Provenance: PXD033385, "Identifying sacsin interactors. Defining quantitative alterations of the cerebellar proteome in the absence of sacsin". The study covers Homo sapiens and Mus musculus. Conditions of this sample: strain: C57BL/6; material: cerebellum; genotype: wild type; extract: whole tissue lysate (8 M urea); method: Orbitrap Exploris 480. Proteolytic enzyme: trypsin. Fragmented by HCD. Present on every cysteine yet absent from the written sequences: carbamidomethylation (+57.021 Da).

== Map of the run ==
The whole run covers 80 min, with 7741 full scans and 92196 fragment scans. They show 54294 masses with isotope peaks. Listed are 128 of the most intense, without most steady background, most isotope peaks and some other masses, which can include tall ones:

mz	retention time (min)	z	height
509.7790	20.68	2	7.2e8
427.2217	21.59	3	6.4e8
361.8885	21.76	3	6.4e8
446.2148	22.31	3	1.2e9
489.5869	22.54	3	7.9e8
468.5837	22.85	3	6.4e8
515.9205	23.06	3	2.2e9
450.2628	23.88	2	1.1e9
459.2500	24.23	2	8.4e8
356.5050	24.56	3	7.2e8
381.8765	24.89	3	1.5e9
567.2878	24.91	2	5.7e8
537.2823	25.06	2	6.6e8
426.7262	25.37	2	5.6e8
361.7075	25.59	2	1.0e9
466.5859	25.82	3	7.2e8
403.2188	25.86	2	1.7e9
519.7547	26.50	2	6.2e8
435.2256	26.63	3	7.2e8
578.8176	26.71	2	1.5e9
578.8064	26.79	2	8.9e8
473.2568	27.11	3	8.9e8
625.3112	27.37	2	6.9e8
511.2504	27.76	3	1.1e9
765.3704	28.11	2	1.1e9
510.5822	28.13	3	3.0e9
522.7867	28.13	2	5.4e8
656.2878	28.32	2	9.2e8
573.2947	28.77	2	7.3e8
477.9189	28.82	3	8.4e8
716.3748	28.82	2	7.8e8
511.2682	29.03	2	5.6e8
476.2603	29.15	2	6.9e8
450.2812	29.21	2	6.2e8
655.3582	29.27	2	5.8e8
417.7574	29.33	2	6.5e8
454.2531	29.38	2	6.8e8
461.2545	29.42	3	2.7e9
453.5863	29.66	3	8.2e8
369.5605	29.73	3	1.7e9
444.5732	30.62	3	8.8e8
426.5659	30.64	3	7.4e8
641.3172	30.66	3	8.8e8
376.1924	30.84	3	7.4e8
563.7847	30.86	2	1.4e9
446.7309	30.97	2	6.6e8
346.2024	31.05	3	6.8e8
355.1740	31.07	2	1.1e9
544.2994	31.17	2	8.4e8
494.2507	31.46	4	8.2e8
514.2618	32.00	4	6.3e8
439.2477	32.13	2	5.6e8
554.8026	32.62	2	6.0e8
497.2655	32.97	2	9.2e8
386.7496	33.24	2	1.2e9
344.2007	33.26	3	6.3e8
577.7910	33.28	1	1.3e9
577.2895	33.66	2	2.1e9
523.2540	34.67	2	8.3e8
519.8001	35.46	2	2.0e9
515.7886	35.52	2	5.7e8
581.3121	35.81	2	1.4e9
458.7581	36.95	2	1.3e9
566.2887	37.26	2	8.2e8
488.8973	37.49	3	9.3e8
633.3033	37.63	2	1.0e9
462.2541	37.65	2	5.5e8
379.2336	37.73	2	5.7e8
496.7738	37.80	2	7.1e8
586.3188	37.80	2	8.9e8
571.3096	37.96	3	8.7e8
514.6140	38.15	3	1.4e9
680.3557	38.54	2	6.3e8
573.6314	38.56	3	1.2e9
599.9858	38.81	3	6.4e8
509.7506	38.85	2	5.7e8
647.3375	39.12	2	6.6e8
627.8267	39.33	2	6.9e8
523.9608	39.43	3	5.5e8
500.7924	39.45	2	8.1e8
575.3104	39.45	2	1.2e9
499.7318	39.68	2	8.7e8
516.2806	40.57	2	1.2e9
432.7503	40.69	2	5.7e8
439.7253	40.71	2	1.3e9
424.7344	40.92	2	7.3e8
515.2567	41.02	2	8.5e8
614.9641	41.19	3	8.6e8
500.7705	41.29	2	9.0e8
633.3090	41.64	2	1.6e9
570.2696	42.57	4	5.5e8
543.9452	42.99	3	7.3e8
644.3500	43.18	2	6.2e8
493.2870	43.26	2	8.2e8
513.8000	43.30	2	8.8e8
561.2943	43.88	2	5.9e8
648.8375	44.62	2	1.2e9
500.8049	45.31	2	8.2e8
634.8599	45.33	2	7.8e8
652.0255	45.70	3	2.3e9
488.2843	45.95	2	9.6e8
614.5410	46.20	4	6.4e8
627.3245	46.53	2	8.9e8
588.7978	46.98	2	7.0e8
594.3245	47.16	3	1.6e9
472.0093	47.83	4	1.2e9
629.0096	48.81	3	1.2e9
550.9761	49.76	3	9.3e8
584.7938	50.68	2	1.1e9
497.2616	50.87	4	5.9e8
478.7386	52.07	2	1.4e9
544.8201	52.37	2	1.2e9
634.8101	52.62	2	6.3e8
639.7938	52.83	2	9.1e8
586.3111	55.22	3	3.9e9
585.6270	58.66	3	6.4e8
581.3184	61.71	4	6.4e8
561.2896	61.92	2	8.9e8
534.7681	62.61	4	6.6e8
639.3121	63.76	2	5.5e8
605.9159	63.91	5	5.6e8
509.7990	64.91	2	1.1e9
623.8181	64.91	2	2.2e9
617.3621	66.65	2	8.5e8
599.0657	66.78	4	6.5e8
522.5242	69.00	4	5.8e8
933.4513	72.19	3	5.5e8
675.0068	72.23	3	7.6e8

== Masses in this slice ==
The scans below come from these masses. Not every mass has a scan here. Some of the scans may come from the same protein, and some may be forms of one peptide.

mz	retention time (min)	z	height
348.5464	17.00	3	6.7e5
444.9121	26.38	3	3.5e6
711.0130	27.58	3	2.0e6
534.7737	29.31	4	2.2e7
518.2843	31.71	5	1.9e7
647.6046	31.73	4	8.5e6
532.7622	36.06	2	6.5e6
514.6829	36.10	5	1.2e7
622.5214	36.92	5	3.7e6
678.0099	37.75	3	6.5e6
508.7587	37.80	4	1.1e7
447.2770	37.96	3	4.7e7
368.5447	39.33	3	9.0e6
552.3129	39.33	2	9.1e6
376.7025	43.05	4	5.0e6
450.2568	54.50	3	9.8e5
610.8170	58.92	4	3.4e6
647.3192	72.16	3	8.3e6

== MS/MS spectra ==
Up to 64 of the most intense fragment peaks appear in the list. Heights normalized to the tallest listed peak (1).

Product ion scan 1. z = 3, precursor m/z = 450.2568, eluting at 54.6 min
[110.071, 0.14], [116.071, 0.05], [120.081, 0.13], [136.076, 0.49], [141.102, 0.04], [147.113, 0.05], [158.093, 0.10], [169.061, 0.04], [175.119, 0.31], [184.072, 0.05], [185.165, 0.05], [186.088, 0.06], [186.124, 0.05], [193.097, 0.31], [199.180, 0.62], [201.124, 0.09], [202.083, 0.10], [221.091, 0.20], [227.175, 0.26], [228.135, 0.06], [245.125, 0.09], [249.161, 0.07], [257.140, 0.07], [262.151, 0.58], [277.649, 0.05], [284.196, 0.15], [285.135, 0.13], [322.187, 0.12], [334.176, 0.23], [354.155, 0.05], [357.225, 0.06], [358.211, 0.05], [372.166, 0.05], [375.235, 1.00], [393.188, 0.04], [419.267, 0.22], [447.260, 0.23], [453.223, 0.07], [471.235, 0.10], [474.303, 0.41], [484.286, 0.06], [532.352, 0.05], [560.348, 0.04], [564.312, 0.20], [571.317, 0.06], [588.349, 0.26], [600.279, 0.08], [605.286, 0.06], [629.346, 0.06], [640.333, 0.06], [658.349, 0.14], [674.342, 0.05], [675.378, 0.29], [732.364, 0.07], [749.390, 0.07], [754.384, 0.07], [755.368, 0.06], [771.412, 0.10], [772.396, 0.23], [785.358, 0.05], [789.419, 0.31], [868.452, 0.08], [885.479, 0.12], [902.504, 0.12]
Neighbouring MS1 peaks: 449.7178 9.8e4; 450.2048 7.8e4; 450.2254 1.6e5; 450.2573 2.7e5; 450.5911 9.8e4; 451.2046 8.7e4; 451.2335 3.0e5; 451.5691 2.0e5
Potential peptides:
#1 ILGYLNSNVLSR (confidence 99%)
From: Sodium-dependent neutral amino acid transporter SLC6A17 (Slc6a17, Q8BJI1)
Interpreted peaks:
175.119 → y1
262.151 → y2
375.235 → y3
474.303 → y4
588.349 → y5
675.378 → y6
789.419 → y7
902.504 → y8
227.175 → b2
284.196 → b3
447.260 → b4
560.348 → b5
158.093 → y1-NH3
245.125 → y2-NH3
357.225 → y3-H2O
358.211 → y3-NH3
571.317 → y5-NH3
658.349 → y6-NH3
771.412 → y7-H2O
772.396 → y7-NH3
885.479 → y8-NH3
199.180 → a2
419.267 → a4
532.352 → a5
184.072 → internal-NS-H2O
193.097 → internal-GY-CO
201.124 → internal-LS
202.083 → internal-NS
221.091 → internal-GY
228.135 → internal-LN
334.176 → internal-LGY
136.076 → imm(Y)

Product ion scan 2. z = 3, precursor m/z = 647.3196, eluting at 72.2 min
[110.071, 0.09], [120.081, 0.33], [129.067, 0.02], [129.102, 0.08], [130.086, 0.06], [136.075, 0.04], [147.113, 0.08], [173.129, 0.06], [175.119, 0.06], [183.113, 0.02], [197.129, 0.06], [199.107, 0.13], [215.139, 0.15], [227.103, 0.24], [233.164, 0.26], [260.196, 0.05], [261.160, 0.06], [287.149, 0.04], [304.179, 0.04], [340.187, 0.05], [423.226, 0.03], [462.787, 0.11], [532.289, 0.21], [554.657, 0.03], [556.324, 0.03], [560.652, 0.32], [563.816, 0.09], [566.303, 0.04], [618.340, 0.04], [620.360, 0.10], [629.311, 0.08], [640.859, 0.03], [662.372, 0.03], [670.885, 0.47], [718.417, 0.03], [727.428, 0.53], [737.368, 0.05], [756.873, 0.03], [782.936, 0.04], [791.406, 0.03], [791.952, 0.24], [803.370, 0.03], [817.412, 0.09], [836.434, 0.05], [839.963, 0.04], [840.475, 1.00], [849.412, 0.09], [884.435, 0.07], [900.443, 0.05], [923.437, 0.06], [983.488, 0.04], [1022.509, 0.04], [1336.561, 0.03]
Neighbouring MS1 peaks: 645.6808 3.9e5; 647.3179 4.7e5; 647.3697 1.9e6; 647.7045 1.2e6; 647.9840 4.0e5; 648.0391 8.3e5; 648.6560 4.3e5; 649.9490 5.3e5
Potential peptides:
#1 ELNARPM(+15.99)EVFMCSVLK (confidence 75%)
#2 ELNARPMEVFM(+15.99)CSVLK (confidence 15%)
Localization is not certain.
From: Small COPII coat GTPase SAR1A (Sar1a, P36536)
Interpreted peaks, taking the likeliest candidate:
147.113 → y1
260.196 → y2
737.368 → y6
884.435 → y7
756.873 → y12++
849.412 → y14++
129.102 → y1-H2O
130.086 → y1-NH3
817.412 → y14-CH4SO++
566.303 → b5-H2O
215.139 → a2
120.081 → imm(F)

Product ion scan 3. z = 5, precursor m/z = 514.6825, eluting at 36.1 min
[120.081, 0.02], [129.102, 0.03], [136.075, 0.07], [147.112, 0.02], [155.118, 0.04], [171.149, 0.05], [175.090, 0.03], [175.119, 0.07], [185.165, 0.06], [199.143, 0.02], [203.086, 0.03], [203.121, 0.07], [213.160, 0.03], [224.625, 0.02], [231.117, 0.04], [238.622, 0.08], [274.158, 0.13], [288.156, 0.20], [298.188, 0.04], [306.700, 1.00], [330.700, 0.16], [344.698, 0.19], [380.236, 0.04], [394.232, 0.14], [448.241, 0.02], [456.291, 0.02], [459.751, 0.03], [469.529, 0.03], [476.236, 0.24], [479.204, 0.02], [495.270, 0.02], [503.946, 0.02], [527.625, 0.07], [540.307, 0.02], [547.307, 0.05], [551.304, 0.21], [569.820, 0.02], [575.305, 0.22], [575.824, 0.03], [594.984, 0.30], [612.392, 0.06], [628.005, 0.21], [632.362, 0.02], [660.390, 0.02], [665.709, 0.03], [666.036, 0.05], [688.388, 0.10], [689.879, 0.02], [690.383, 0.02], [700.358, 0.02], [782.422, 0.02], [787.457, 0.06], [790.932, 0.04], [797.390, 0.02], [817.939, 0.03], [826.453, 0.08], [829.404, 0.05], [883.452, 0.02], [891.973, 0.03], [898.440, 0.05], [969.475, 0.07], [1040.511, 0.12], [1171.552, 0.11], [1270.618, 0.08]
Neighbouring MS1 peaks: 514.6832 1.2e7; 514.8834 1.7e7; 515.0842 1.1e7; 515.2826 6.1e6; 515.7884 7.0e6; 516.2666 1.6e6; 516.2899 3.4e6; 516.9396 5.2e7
Potential peptides:
#1 (-17.03)-QRAHVIVMAATNRPNSIDPALRR (confidence 90%)
From: Transitional endoplasmic reticulum ATPase (Vcp, Q01853)
Interpreted peaks:
175.119 → y1
612.392 → y5
306.700 → y5++
569.820 → y10++
503.946 → y13+++
790.932 → y14++
527.625 → y14+++
826.453 → y15++
551.304 → y15+++
891.973 → y16++
594.984 → y16+++
628.005 → y17+++
476.236 → b4
238.622 → b4++
575.305 → b5
288.156 → b5++
688.388 → b6
344.698 → b6++
787.457 → b7
394.232 → b7++
459.751 → b8++
495.270 → b9++
298.188 → y5-NH3++
782.422 → y14-NH3++
817.939 → y15-NH3++
883.452 → y16-NH3++
448.241 → a4
547.307 → a5
660.390 → a6
175.090 → internal-MA-CO
185.165 → internal-VI-CO
203.086 → internal-MA
203.121 → internal-VM-CO
213.160 → internal-VI
231.117 → internal-VM

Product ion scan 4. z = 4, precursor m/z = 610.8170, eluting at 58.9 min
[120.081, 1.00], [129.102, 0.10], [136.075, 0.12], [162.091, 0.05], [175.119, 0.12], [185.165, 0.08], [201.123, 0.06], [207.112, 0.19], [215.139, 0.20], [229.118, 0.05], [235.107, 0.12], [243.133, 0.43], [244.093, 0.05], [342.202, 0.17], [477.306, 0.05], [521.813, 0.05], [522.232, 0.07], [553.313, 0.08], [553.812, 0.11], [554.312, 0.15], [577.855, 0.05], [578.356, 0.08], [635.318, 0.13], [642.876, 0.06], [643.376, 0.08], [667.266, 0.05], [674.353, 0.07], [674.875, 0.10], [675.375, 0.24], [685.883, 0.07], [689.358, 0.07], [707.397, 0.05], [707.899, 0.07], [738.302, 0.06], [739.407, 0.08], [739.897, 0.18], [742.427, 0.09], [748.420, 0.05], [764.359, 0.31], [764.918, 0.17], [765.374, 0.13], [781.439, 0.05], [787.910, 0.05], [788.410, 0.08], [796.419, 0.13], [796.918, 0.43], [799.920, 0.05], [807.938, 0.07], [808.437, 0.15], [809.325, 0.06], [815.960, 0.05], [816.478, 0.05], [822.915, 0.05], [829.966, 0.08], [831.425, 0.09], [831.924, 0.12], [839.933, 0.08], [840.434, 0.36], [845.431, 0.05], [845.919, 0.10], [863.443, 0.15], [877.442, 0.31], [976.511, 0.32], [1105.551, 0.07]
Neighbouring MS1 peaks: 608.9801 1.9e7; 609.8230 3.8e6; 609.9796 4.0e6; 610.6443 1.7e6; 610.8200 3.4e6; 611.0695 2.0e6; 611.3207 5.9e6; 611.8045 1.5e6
Potential peptides:
#1 EGHEDVAAFLLDHGASLSITTKK selected as M+1 (confidence 80%)
From: Ankyrin-3 (Ank3, G5E8K5), if the peptide is right
Interpreted peaks:
477.306 → y4
685.883 → y13++
742.427 → y14++
815.960 → y15++
667.266 → b6
738.302 → b7
129.102 → y1-H2O
120.081 → imm(F)

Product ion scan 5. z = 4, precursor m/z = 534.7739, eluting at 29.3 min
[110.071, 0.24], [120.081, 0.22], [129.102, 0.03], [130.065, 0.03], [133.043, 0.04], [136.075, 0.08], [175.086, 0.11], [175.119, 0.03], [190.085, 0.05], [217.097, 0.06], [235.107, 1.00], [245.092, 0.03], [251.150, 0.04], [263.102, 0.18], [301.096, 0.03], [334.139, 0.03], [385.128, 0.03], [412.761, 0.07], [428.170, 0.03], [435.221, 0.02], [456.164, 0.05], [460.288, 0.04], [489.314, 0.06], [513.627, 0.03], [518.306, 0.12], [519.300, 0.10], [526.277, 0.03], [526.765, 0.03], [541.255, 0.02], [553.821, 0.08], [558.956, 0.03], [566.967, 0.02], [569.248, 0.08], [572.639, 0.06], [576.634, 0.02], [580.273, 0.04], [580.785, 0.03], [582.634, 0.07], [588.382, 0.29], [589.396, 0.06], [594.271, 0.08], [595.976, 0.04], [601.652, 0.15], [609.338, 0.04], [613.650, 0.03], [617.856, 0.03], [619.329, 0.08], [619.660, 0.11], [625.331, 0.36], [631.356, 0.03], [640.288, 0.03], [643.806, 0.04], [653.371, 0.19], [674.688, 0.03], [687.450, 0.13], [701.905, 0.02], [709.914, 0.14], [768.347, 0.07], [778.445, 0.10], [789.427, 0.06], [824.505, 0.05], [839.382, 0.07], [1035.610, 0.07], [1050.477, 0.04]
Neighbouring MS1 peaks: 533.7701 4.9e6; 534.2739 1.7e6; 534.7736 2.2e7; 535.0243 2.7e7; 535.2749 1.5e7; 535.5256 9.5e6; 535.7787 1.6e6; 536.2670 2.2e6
Potential peptides:
#1 DFASCHLAQAPNHVVVSRK (confidence 99%)
From: Serotransferrin (Tf, Q921I1)
Interpreted peaks:
489.314 → y4
588.382 → y5
687.450 → y6
824.505 → y7
412.761 → y7++
1035.610 → y9
518.306 → y9++
553.821 → y10++
617.856 → y11++
653.371 → y12++
709.914 → y13++
778.445 → y14++
519.300 → y14+++
572.639 → y15+++
601.652 → y16+++
625.331 → y17+++
263.102 → b2
334.139 → b3
129.102 → y1-H2O
609.338 → y11-NH3++
245.092 → b2-H2O
235.107 → a2
251.150 → internal-HL
385.128 → internal-SCH
456.164 → internal-ASCH
110.071 → imm(H)
120.081 → imm(F)
133.043 → imm(C(cam))

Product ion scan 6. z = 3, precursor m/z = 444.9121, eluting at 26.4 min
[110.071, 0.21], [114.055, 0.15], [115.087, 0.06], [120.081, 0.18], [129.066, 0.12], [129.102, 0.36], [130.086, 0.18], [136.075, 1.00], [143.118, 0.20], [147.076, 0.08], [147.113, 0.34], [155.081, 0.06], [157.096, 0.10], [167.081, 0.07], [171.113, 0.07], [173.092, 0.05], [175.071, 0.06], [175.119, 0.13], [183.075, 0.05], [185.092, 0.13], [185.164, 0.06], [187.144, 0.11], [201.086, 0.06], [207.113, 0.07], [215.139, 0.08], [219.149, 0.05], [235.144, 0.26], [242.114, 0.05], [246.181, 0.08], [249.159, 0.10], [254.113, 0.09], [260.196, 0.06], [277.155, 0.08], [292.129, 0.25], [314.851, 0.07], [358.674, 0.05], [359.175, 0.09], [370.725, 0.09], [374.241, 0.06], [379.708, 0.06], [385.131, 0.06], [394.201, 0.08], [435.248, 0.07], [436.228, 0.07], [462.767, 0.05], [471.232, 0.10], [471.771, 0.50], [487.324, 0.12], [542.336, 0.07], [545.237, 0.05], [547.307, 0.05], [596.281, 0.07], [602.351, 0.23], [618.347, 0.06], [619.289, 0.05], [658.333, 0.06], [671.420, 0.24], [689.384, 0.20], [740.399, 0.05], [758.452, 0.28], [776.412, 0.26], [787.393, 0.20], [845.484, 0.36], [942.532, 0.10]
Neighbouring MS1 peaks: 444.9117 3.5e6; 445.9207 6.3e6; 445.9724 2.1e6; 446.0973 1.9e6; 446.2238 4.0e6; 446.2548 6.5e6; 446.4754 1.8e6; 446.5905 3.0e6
Potential peptides:
#1 GAYVPSSPTRLGK (confidence 99%)
From: WD repeat domain phosphoinositide-interacting protein 2 (Wipi2, Q80W47)
Interpreted peaks:
147.113 → y1
671.420 → y6
758.452 → y7
845.484 → y8
942.532 → y9
471.771 → y9++
129.066 → b2
292.129 → b3
129.102 → y1-H2O
130.086 → y1-NH3
370.725 → y7-H2O++
462.767 → y9-H2O++
136.075 → imm(Y)

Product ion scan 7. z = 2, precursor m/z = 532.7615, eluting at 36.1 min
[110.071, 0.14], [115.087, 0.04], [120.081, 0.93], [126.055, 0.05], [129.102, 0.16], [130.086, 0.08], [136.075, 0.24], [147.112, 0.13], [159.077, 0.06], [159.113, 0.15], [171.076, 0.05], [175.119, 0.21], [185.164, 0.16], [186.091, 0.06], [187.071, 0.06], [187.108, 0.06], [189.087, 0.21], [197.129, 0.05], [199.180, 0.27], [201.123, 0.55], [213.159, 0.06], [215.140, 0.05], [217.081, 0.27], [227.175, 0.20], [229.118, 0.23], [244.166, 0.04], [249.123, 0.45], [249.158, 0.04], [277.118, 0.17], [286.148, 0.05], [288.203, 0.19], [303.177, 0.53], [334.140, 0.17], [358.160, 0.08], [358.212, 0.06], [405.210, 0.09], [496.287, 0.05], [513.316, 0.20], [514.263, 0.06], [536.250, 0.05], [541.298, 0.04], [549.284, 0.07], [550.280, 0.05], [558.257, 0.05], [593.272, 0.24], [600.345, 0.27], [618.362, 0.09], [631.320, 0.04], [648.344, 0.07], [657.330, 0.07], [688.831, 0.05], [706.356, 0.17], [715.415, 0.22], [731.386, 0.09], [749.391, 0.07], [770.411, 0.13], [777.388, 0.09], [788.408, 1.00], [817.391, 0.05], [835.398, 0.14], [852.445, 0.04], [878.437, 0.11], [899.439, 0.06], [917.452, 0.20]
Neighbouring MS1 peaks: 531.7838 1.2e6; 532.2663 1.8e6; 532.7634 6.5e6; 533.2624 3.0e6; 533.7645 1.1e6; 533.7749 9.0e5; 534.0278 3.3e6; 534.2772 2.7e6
Potential peptides:
#1 FEGMSPLQR (confidence 99%)
From: BolA-like protein 1 (Bola1, Q9D8S9)
Interpreted peaks:
175.119 → y1
303.177 → y2
513.316 → y4
600.345 → y5
731.386 → y6
788.408 → y7
917.452 → y8
277.118 → b2
334.140 → b3
286.148 → y2-NH3
496.287 → y4-NH3
899.439 → y8-H2O
249.123 → a2
159.077 → internal-EG-CO
187.071 → internal-EG
120.081 → imm(F)

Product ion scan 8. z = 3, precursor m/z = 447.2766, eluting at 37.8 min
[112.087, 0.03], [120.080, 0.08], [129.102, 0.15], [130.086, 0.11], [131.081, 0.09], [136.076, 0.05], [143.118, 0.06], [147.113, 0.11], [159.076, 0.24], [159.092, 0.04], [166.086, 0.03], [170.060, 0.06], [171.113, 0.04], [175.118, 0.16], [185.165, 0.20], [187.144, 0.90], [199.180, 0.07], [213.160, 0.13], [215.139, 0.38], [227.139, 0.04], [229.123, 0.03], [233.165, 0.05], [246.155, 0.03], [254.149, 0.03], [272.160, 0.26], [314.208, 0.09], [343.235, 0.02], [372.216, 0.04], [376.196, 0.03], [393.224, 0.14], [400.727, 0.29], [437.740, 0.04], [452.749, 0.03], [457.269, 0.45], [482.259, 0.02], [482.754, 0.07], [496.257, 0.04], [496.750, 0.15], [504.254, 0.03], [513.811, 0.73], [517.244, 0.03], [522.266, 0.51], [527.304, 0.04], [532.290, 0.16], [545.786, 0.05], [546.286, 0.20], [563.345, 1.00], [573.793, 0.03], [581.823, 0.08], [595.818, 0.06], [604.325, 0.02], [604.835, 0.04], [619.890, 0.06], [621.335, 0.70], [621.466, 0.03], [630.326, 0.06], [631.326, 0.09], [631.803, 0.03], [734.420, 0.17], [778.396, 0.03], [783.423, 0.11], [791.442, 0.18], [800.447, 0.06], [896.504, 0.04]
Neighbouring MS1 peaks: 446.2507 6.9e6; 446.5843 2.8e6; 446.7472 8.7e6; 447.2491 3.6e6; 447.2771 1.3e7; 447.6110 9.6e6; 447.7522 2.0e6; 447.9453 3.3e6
Potential peptides:
#1 TLVLIGAQGVGRR (confidence 99%)
From: Protein PALS2 (Pals2, Q9JLB0) (or a close relative)
Interpreted peaks:
175.118 → y1
372.216 → y7++
800.447 → y8
400.727 → y8++
457.269 → y9++
513.811 → y10++
563.345 → y11++
619.890 → y12++
215.139 → b2
314.208 → b3
527.304 → y5-NH3
783.423 → y8-NH3
896.504 → y9-NH3
187.144 → a2
143.118 → internal-IG-CO
171.113 → internal-IG
185.165 → internal-LV-CO
213.160 → internal-LV
112.087 → imm(R-NH3)
Probably co-isolated: TGLVEFAR, 2+, precursor 446.75. Ions: b2 159.076, y2 246.155, b3 272.160, y3 393.224, y4 522.266, y5 621.335, y6 734.420, y7 791.442

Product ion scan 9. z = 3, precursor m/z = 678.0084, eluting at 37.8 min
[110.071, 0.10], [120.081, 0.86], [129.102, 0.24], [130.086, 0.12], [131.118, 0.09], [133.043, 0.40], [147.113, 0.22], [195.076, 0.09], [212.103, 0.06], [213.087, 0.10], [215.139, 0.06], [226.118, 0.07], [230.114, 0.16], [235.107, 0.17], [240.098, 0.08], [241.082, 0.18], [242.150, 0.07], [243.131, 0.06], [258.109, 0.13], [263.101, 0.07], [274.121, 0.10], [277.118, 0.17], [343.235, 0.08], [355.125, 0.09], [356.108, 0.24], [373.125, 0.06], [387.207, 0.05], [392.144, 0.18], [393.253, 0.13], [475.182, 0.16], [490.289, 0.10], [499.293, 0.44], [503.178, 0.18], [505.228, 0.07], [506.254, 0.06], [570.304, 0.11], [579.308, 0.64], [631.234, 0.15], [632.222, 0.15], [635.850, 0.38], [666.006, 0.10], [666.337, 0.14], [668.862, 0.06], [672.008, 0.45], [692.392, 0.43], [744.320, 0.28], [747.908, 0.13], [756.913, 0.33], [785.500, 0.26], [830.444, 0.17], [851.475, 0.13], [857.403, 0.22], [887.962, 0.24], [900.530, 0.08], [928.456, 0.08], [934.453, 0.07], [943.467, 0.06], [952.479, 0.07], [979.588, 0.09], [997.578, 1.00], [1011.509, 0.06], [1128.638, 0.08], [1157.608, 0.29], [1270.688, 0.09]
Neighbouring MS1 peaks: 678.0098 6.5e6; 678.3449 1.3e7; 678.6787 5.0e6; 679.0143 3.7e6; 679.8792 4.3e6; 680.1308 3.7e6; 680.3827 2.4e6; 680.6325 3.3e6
Potential peptides:
#1 QEDFELLCPDGTRKPVK (confidence 99%)
From: Serotransferrin (Tf, Q921I1)
Interpreted peaks:
147.113 → y1
343.235 → y3
785.500 → y7
393.253 → y7++
900.530 → y8
997.578 → y9
499.293 → y9++
1157.608 → y10
579.308 → y10++
1270.688 → y11
635.850 → y11++
692.392 → y12++
756.913 → y13++
830.444 → y14++
887.962 → y15++
952.479 → y16++
258.109 → b2
943.467 → b16++
129.102 → y1-H2O
130.086 → y1-NH3
490.289 → y9-H2O++
570.304 → y10-H2O++
747.908 → y13-H2O++
240.098 → b2-H2O
241.082 → b2-NH3
355.125 → b3-H2O
356.108 → b3-NH3
503.178 → b4-NH3
631.234 → b5-H2O
632.222 → b5-NH3
744.320 → b6-H2O
857.403 → b7-H2O
934.453 → b16-H2O++
230.114 → a2
672.008 → p-H2O+++
213.087 → internal-PD
235.107 → internal-DF-CO
263.101 → internal-DF
274.121 → internal-LC
277.118 → internal-FE
387.207 → internal-LLC
392.144 → internal-EDF
505.228 → internal-DFEL
120.081 → imm(F)
133.043 → imm(C(cam))

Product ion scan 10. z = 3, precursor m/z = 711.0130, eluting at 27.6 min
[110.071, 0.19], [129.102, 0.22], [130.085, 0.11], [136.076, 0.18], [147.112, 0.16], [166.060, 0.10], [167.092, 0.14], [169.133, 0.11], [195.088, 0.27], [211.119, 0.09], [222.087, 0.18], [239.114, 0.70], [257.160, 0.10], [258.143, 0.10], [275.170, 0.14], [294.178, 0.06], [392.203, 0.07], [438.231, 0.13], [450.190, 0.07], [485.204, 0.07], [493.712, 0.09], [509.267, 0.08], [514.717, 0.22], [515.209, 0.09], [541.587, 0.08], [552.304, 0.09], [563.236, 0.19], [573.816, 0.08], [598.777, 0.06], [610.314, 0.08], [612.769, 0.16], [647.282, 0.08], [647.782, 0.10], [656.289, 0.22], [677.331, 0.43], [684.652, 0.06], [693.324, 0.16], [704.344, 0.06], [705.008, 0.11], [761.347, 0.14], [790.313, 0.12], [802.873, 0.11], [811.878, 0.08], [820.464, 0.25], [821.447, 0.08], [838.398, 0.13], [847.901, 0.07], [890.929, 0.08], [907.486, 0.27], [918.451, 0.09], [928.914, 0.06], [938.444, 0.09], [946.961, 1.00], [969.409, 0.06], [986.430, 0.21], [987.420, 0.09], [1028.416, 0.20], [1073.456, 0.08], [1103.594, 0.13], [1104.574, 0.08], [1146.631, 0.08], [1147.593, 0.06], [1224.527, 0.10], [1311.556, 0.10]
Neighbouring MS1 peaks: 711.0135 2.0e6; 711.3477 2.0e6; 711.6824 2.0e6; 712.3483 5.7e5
Potential peptides:
#1 THGCGRTEEPVSPLTAYQK (confidence 99%)
From: Ankyrin-3 (Ank3, G5E8K5)
Interpreted peaks:
147.112 → y1
275.170 → y2
438.231 → y3
509.267 → y4
610.314 → y5
820.464 → y7
907.486 → y8
1103.594 → y10
552.304 → y10++
918.451 → y16++
946.961 → y17++
239.114 → b2
450.190 → b8++
1028.416 → b9
514.717 → b9++
563.236 → b10++
1224.527 → b11
612.769 → b11++
1311.556 → b12
656.289 → b12++
761.347 → b14++
811.878 → b15++
928.914 → b17++
129.102 → y1-H2O
130.085 → y1-NH3
257.160 → y2-H2O
258.143 → y2-NH3
938.444 → y17-NH3++
647.282 → b12-H2O++
647.782 → b12-NH3++
802.873 → b15-H2O++
838.398 → b16-H2O++
211.119 → a2
705.008 → p-H2O+++
167.092 → internal-HG-CO
195.088 → internal-HG
110.071 → imm(H)
136.076 → imm(Y)

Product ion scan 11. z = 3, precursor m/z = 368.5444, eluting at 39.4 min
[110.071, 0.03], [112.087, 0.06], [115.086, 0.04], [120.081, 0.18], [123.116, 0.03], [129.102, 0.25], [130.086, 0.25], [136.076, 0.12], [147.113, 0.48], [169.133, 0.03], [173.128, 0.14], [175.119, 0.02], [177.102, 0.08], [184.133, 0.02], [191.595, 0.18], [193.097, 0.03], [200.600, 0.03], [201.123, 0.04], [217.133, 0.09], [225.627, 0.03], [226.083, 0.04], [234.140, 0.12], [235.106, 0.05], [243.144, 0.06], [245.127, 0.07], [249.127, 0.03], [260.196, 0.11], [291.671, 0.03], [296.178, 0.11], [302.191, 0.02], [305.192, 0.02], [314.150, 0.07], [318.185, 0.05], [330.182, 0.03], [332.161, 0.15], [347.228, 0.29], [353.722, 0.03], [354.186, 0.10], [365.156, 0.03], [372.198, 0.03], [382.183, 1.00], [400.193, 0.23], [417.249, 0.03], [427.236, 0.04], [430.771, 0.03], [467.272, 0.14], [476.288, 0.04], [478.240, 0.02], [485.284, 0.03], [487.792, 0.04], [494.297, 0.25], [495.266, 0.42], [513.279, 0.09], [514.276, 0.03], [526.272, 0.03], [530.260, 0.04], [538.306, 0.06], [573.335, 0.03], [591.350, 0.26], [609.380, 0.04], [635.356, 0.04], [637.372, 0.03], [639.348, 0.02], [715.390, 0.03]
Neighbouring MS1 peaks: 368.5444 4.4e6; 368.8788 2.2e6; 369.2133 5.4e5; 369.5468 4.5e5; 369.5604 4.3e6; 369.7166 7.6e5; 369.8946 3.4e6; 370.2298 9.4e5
Potential peptides:
#1 ENRLPFSIK (confidence 99%)
From: Ankyrin-3 (Ank3, G5E8K5)
Interpreted peaks:
147.113 → y1
260.196 → y2
347.228 → y3
494.297 → y4
591.350 → y5
296.178 → y5++
430.771 → y7++
487.792 → y8++
400.193 → b3
200.600 → b3++
513.279 → b4
129.102 → y1-H2O
130.086 → y1-NH3
476.288 → y4-H2O
573.335 → y5-H2O
226.083 → b2-H2O
382.183 → b3-H2O
191.595 → b3-H2O++
495.266 → b4-H2O
372.198 → a3
485.284 → a4
173.128 → internal-SI-CO
201.123 → internal-SI
217.133 → internal-PF-CO
235.106 → internal-FS
245.127 → internal-PF
314.150 → internal-PFS-H2O
332.161 → internal-PFS
112.087 → imm(R-NH3)
120.081 → imm(F)

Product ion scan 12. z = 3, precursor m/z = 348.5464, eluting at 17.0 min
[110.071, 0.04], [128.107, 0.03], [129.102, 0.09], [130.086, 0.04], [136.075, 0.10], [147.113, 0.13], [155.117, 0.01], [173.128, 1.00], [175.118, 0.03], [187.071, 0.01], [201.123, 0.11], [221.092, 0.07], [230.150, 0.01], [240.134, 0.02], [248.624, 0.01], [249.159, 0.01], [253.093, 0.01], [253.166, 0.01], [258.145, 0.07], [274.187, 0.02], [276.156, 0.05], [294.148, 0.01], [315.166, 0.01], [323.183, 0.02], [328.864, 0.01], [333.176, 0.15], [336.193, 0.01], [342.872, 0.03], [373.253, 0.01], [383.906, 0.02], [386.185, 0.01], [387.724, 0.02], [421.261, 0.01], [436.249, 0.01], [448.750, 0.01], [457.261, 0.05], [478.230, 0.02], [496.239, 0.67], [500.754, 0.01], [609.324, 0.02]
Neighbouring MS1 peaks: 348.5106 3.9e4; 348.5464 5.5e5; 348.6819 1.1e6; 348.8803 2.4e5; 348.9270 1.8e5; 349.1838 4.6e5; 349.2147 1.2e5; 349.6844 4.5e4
Potential peptides:
#1 IRMNRVVR (confidence 90%)
From: Transitional endoplasmic reticulum ATPase (Vcp, Q01853)
Interpreted peaks:
175.118 → y1
274.187 → y2
373.253 → y3
387.724 → y6++
201.123 → b3++
258.145 → b4++
336.193 → b5++
457.261 → y7-NH3++
253.166 → b2-NH3
342.872 → p-NH3+++

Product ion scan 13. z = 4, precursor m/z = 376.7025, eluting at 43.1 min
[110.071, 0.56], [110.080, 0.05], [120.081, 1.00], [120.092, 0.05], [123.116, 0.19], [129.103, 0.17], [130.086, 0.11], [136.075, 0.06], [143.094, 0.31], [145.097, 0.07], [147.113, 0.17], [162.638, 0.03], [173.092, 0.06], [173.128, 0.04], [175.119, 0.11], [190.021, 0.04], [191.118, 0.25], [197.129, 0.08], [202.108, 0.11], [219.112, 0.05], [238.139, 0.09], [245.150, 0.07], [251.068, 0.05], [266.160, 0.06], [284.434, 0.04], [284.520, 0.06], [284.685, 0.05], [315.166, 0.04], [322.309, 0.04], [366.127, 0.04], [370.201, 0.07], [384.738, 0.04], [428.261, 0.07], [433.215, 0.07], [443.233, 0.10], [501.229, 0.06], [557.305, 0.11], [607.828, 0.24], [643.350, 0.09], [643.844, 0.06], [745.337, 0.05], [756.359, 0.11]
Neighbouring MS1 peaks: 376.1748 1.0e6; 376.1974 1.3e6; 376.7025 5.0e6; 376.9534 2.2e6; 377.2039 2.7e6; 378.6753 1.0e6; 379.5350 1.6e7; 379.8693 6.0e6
Potential peptides:
#1 AFATVRLPFCGHK (confidence 99%)
From: WD repeat domain phosphoinositide-interacting protein 2 (Wipi2, Q80W47)
Interpreted peaks:
147.113 → y1
501.229 → y4
745.337 → y6
557.305 → y9++
607.828 → y10++
643.350 → y11++
219.112 → b2
129.103 → y1-H2O
130.086 → y1-NH3
266.160 → y2-H2O
191.118 → a2
145.097 → internal-AT-CO
173.092 → internal-AT
428.261 → internal-ATVR
110.071 → imm(H)
120.081 → imm(F)

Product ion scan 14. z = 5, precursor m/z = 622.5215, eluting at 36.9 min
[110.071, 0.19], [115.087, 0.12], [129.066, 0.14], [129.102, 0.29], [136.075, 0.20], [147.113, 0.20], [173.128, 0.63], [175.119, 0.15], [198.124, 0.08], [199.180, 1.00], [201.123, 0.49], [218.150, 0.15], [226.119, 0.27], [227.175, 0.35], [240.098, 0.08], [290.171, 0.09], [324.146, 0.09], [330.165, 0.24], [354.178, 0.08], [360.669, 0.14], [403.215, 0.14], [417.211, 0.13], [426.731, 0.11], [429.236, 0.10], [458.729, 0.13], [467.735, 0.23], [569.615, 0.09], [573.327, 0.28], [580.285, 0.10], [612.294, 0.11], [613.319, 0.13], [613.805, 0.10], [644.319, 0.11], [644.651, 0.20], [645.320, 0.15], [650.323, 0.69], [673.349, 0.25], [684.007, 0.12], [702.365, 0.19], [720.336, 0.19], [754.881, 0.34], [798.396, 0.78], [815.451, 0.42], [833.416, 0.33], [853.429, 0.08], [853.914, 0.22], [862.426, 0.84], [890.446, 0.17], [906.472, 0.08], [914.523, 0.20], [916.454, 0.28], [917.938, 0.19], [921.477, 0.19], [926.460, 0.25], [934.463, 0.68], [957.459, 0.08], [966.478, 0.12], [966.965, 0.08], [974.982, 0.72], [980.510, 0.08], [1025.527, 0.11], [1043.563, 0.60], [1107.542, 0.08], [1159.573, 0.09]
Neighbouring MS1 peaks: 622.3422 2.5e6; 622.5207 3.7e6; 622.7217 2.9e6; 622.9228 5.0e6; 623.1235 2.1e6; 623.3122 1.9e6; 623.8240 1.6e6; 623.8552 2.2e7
Potential peptides:
#1 ILPSYRDTITPQQSYVNMERHPAHVR (confidence 90%)
From: Protein PALS2 (Pals2, Q9JLB0)
Interpreted peaks:
175.119 → y1
290.171 → y5++
673.349 → y11++
754.881 → y12++
798.396 → y13++
862.426 → y14++
926.460 → y15++
974.982 → y16++
650.323 → y16+++
684.007 → y17+++
227.175 → b2
853.429 → y14-H2O++
853.914 → y14-NH3++
917.938 → y15-NH3++
966.478 → y16-NH3++
199.180 → a2
198.124 → internal-PQ-CO
226.119 → internal-PQ
354.178 → internal-PQQ
720.336 → internal-PSYRDT
110.071 → imm(H)
136.075 → imm(Y)
Probably co-isolated: TVEVLEPEVTK, 2+, precursor 622.34. Ions: y1 147.113, b2 201.123, b3 330.165, b4 429.236, y5 573.327, y6 702.365, y7 815.451, y8 914.523, y9 1043.563

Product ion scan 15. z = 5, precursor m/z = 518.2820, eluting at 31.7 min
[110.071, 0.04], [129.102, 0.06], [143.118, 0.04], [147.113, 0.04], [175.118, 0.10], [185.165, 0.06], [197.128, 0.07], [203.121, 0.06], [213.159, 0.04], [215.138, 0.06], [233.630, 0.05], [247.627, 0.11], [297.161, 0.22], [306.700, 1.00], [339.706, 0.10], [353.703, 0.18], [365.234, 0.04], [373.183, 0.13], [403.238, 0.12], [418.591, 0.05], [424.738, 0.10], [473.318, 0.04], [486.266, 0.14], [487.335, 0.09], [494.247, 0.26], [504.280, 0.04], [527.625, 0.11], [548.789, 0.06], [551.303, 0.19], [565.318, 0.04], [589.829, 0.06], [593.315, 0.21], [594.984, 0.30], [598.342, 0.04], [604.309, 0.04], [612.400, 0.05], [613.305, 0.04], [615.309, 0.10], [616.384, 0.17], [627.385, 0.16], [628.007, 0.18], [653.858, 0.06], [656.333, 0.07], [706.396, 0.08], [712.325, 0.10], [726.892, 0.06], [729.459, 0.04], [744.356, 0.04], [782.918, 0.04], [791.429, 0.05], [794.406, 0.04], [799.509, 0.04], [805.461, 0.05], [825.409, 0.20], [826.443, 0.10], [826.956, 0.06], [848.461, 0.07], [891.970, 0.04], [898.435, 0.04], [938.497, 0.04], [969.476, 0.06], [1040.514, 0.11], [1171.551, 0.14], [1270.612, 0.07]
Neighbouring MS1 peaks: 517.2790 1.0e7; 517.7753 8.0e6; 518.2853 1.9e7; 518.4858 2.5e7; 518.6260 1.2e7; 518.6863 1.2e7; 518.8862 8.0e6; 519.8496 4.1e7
Against scan 3, this peptide measures about 18.00 Da heavier. Shared peaks include scan 3's y1, y5++, y14+++, y15+++, y16++, y16+++ and y17+++. Shifted by that mass, divided by the ion's charge: scan 3's b4++ to 247.627, b5 to 593.315, b5++ to 297.161, b6 to 706.396, b6++ to 353.703.
Potential peptides:
#1 Q(+0.98)RAHVIVMAATNRPNSIDPALRR (confidence 85%)
From: Transitional endoplasmic reticulum ATPase (Vcp, Q01853)
Interpreted peaks:
175.118 → y1
306.700 → y5++
527.625 → y14+++
551.303 → y15+++
891.970 → y16++
594.984 → y16+++
628.007 → y17+++
494.247 → b4
247.627 → b4++
593.315 → b5
297.161 → b5++
706.396 → b6
353.703 → b6++
805.461 → b7
403.238 → b7++
504.280 → b9++
565.318 → a5
185.165 → internal-VI-CO
213.159 → internal-VI
110.071 → imm(H)

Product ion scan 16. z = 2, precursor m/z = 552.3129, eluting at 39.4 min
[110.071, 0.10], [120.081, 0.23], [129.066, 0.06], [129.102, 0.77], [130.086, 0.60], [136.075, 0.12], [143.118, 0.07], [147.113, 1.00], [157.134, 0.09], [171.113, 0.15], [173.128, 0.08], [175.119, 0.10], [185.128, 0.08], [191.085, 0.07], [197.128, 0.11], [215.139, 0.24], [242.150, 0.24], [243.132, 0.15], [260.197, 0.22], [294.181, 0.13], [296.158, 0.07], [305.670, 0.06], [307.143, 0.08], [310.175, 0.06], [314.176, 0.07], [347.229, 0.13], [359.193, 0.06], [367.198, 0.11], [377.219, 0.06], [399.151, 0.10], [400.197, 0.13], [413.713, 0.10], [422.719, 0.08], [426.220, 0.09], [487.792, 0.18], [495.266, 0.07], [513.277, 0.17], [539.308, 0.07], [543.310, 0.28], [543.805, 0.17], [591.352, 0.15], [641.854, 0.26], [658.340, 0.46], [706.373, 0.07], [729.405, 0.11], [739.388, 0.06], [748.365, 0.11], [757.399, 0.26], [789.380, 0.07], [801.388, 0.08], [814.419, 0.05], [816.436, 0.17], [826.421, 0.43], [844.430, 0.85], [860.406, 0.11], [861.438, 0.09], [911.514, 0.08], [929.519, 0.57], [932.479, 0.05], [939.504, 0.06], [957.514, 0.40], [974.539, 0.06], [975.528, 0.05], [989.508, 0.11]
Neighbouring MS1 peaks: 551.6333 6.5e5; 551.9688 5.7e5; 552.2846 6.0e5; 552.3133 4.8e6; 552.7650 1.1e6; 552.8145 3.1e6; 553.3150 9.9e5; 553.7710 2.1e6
Same neutral mass as scan 11, in a different charge state and at about the same time. The peaks in common include scan 11's b3, b4, y1, y2, y3, y5 and y8++.
Potential peptides:
#1 ENRLPFSIK (confidence 99%)
From: Ankyrin-3 (Ank3, G5E8K5)
Interpreted peaks:
147.113 → y1
260.197 → y2
347.229 → y3
591.352 → y5
487.792 → y8++
400.197 → b3
513.277 → b4
305.670 → b5++
757.399 → b6
844.430 → b7
422.719 → b7++
957.514 → b8
129.102 → y1-H2O
130.086 → y1-NH3
495.266 → b4-H2O
739.388 → b6-H2O
826.421 → b7-H2O
413.713 → b7-H2O++
939.504 → b8-H2O
729.405 → a6
816.436 → a7
929.519 → a8
543.310 → p-H2O++
543.805 → p-NH3++
120.081 → imm(F)

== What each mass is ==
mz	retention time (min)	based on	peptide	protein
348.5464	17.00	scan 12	IRMNRVVR	Vcp
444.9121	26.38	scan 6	GAYVPSSPTRLGK	Wipi2
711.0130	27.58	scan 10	THGCGRTEEPVSPLTAYQK	Ank3
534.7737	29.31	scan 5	DFASCHLAQAPNHVVVSRK	Tf
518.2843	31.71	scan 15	Q(+0.98)RAHVIVMAATNRPNSIDPALRR	Vcp
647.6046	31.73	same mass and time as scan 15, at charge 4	Q(+0.98)RAHVIVMAATNRPNSIDPALRR	Vcp
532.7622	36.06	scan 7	FEGMSPLQR	Bola1
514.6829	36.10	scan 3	(-17.03)-QRAHVIVMAATNRPNSIDPALRR	Vcp
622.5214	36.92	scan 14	ILPSYRDTITPQQSYVNMERHPAHVR	Pals2
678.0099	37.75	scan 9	QEDFELLCPDGTRKPVK	Tf
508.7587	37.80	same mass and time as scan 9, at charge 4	QEDFELLCPDGTRKPVK	Tf
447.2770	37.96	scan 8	TLVLIGAQGVGRR	Pals2 (or a close relative)
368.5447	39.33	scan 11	ENRLPFSIK	Ank3
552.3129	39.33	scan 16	ENRLPFSIK	Ank3
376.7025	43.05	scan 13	AFATVRLPFCGHK	Wipi2
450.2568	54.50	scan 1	ILGYLNSNVLSR	Slc6a17
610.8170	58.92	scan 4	EGHEDVAAFLLDHGASLSITTKK selected as M+1 (uncertain)	Ank3, if the peptide is right
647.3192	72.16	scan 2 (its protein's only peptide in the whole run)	ELNARPM(+15.99)EVFMCSVLK (site uncertain)	Sar1a (rests on one peptide)

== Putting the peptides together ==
- Scans 3, 12 and 15: 2 peptides of Transitional endoplasmic reticulum ATPase (Vcp, Q01853). These scans cover residues 82-89 and 337-359 of its 806 residues.
- Scans 5 and 9: 2 peptides of Serotransferrin (Tf, Q921I1). These scans cover residues 576-611 of its 697 residues.
- Scans 6 and 13: 2 peptides of WD repeat domain phosphoinositide-interacting protein 2 (Wipi2, Q80W47). These scans cover residues 301-313 and 389-401 of its 445 residues.
- Scans 8 and 14: 2 peptides of Protein PALS2 (Pals2, Q9JLB0). These scans cover residues 204-229 and 353-365 of its 553 residues. 1 of the peptides could also come from a close relative.
- Scans 10, 11 and 16: 2 peptides of Ankyrin-3 (Ank3, G5E8K5). These scans cover residues 1393-1401 and 1872-1890 of its 1961 residues. Scan 4 may belong here too.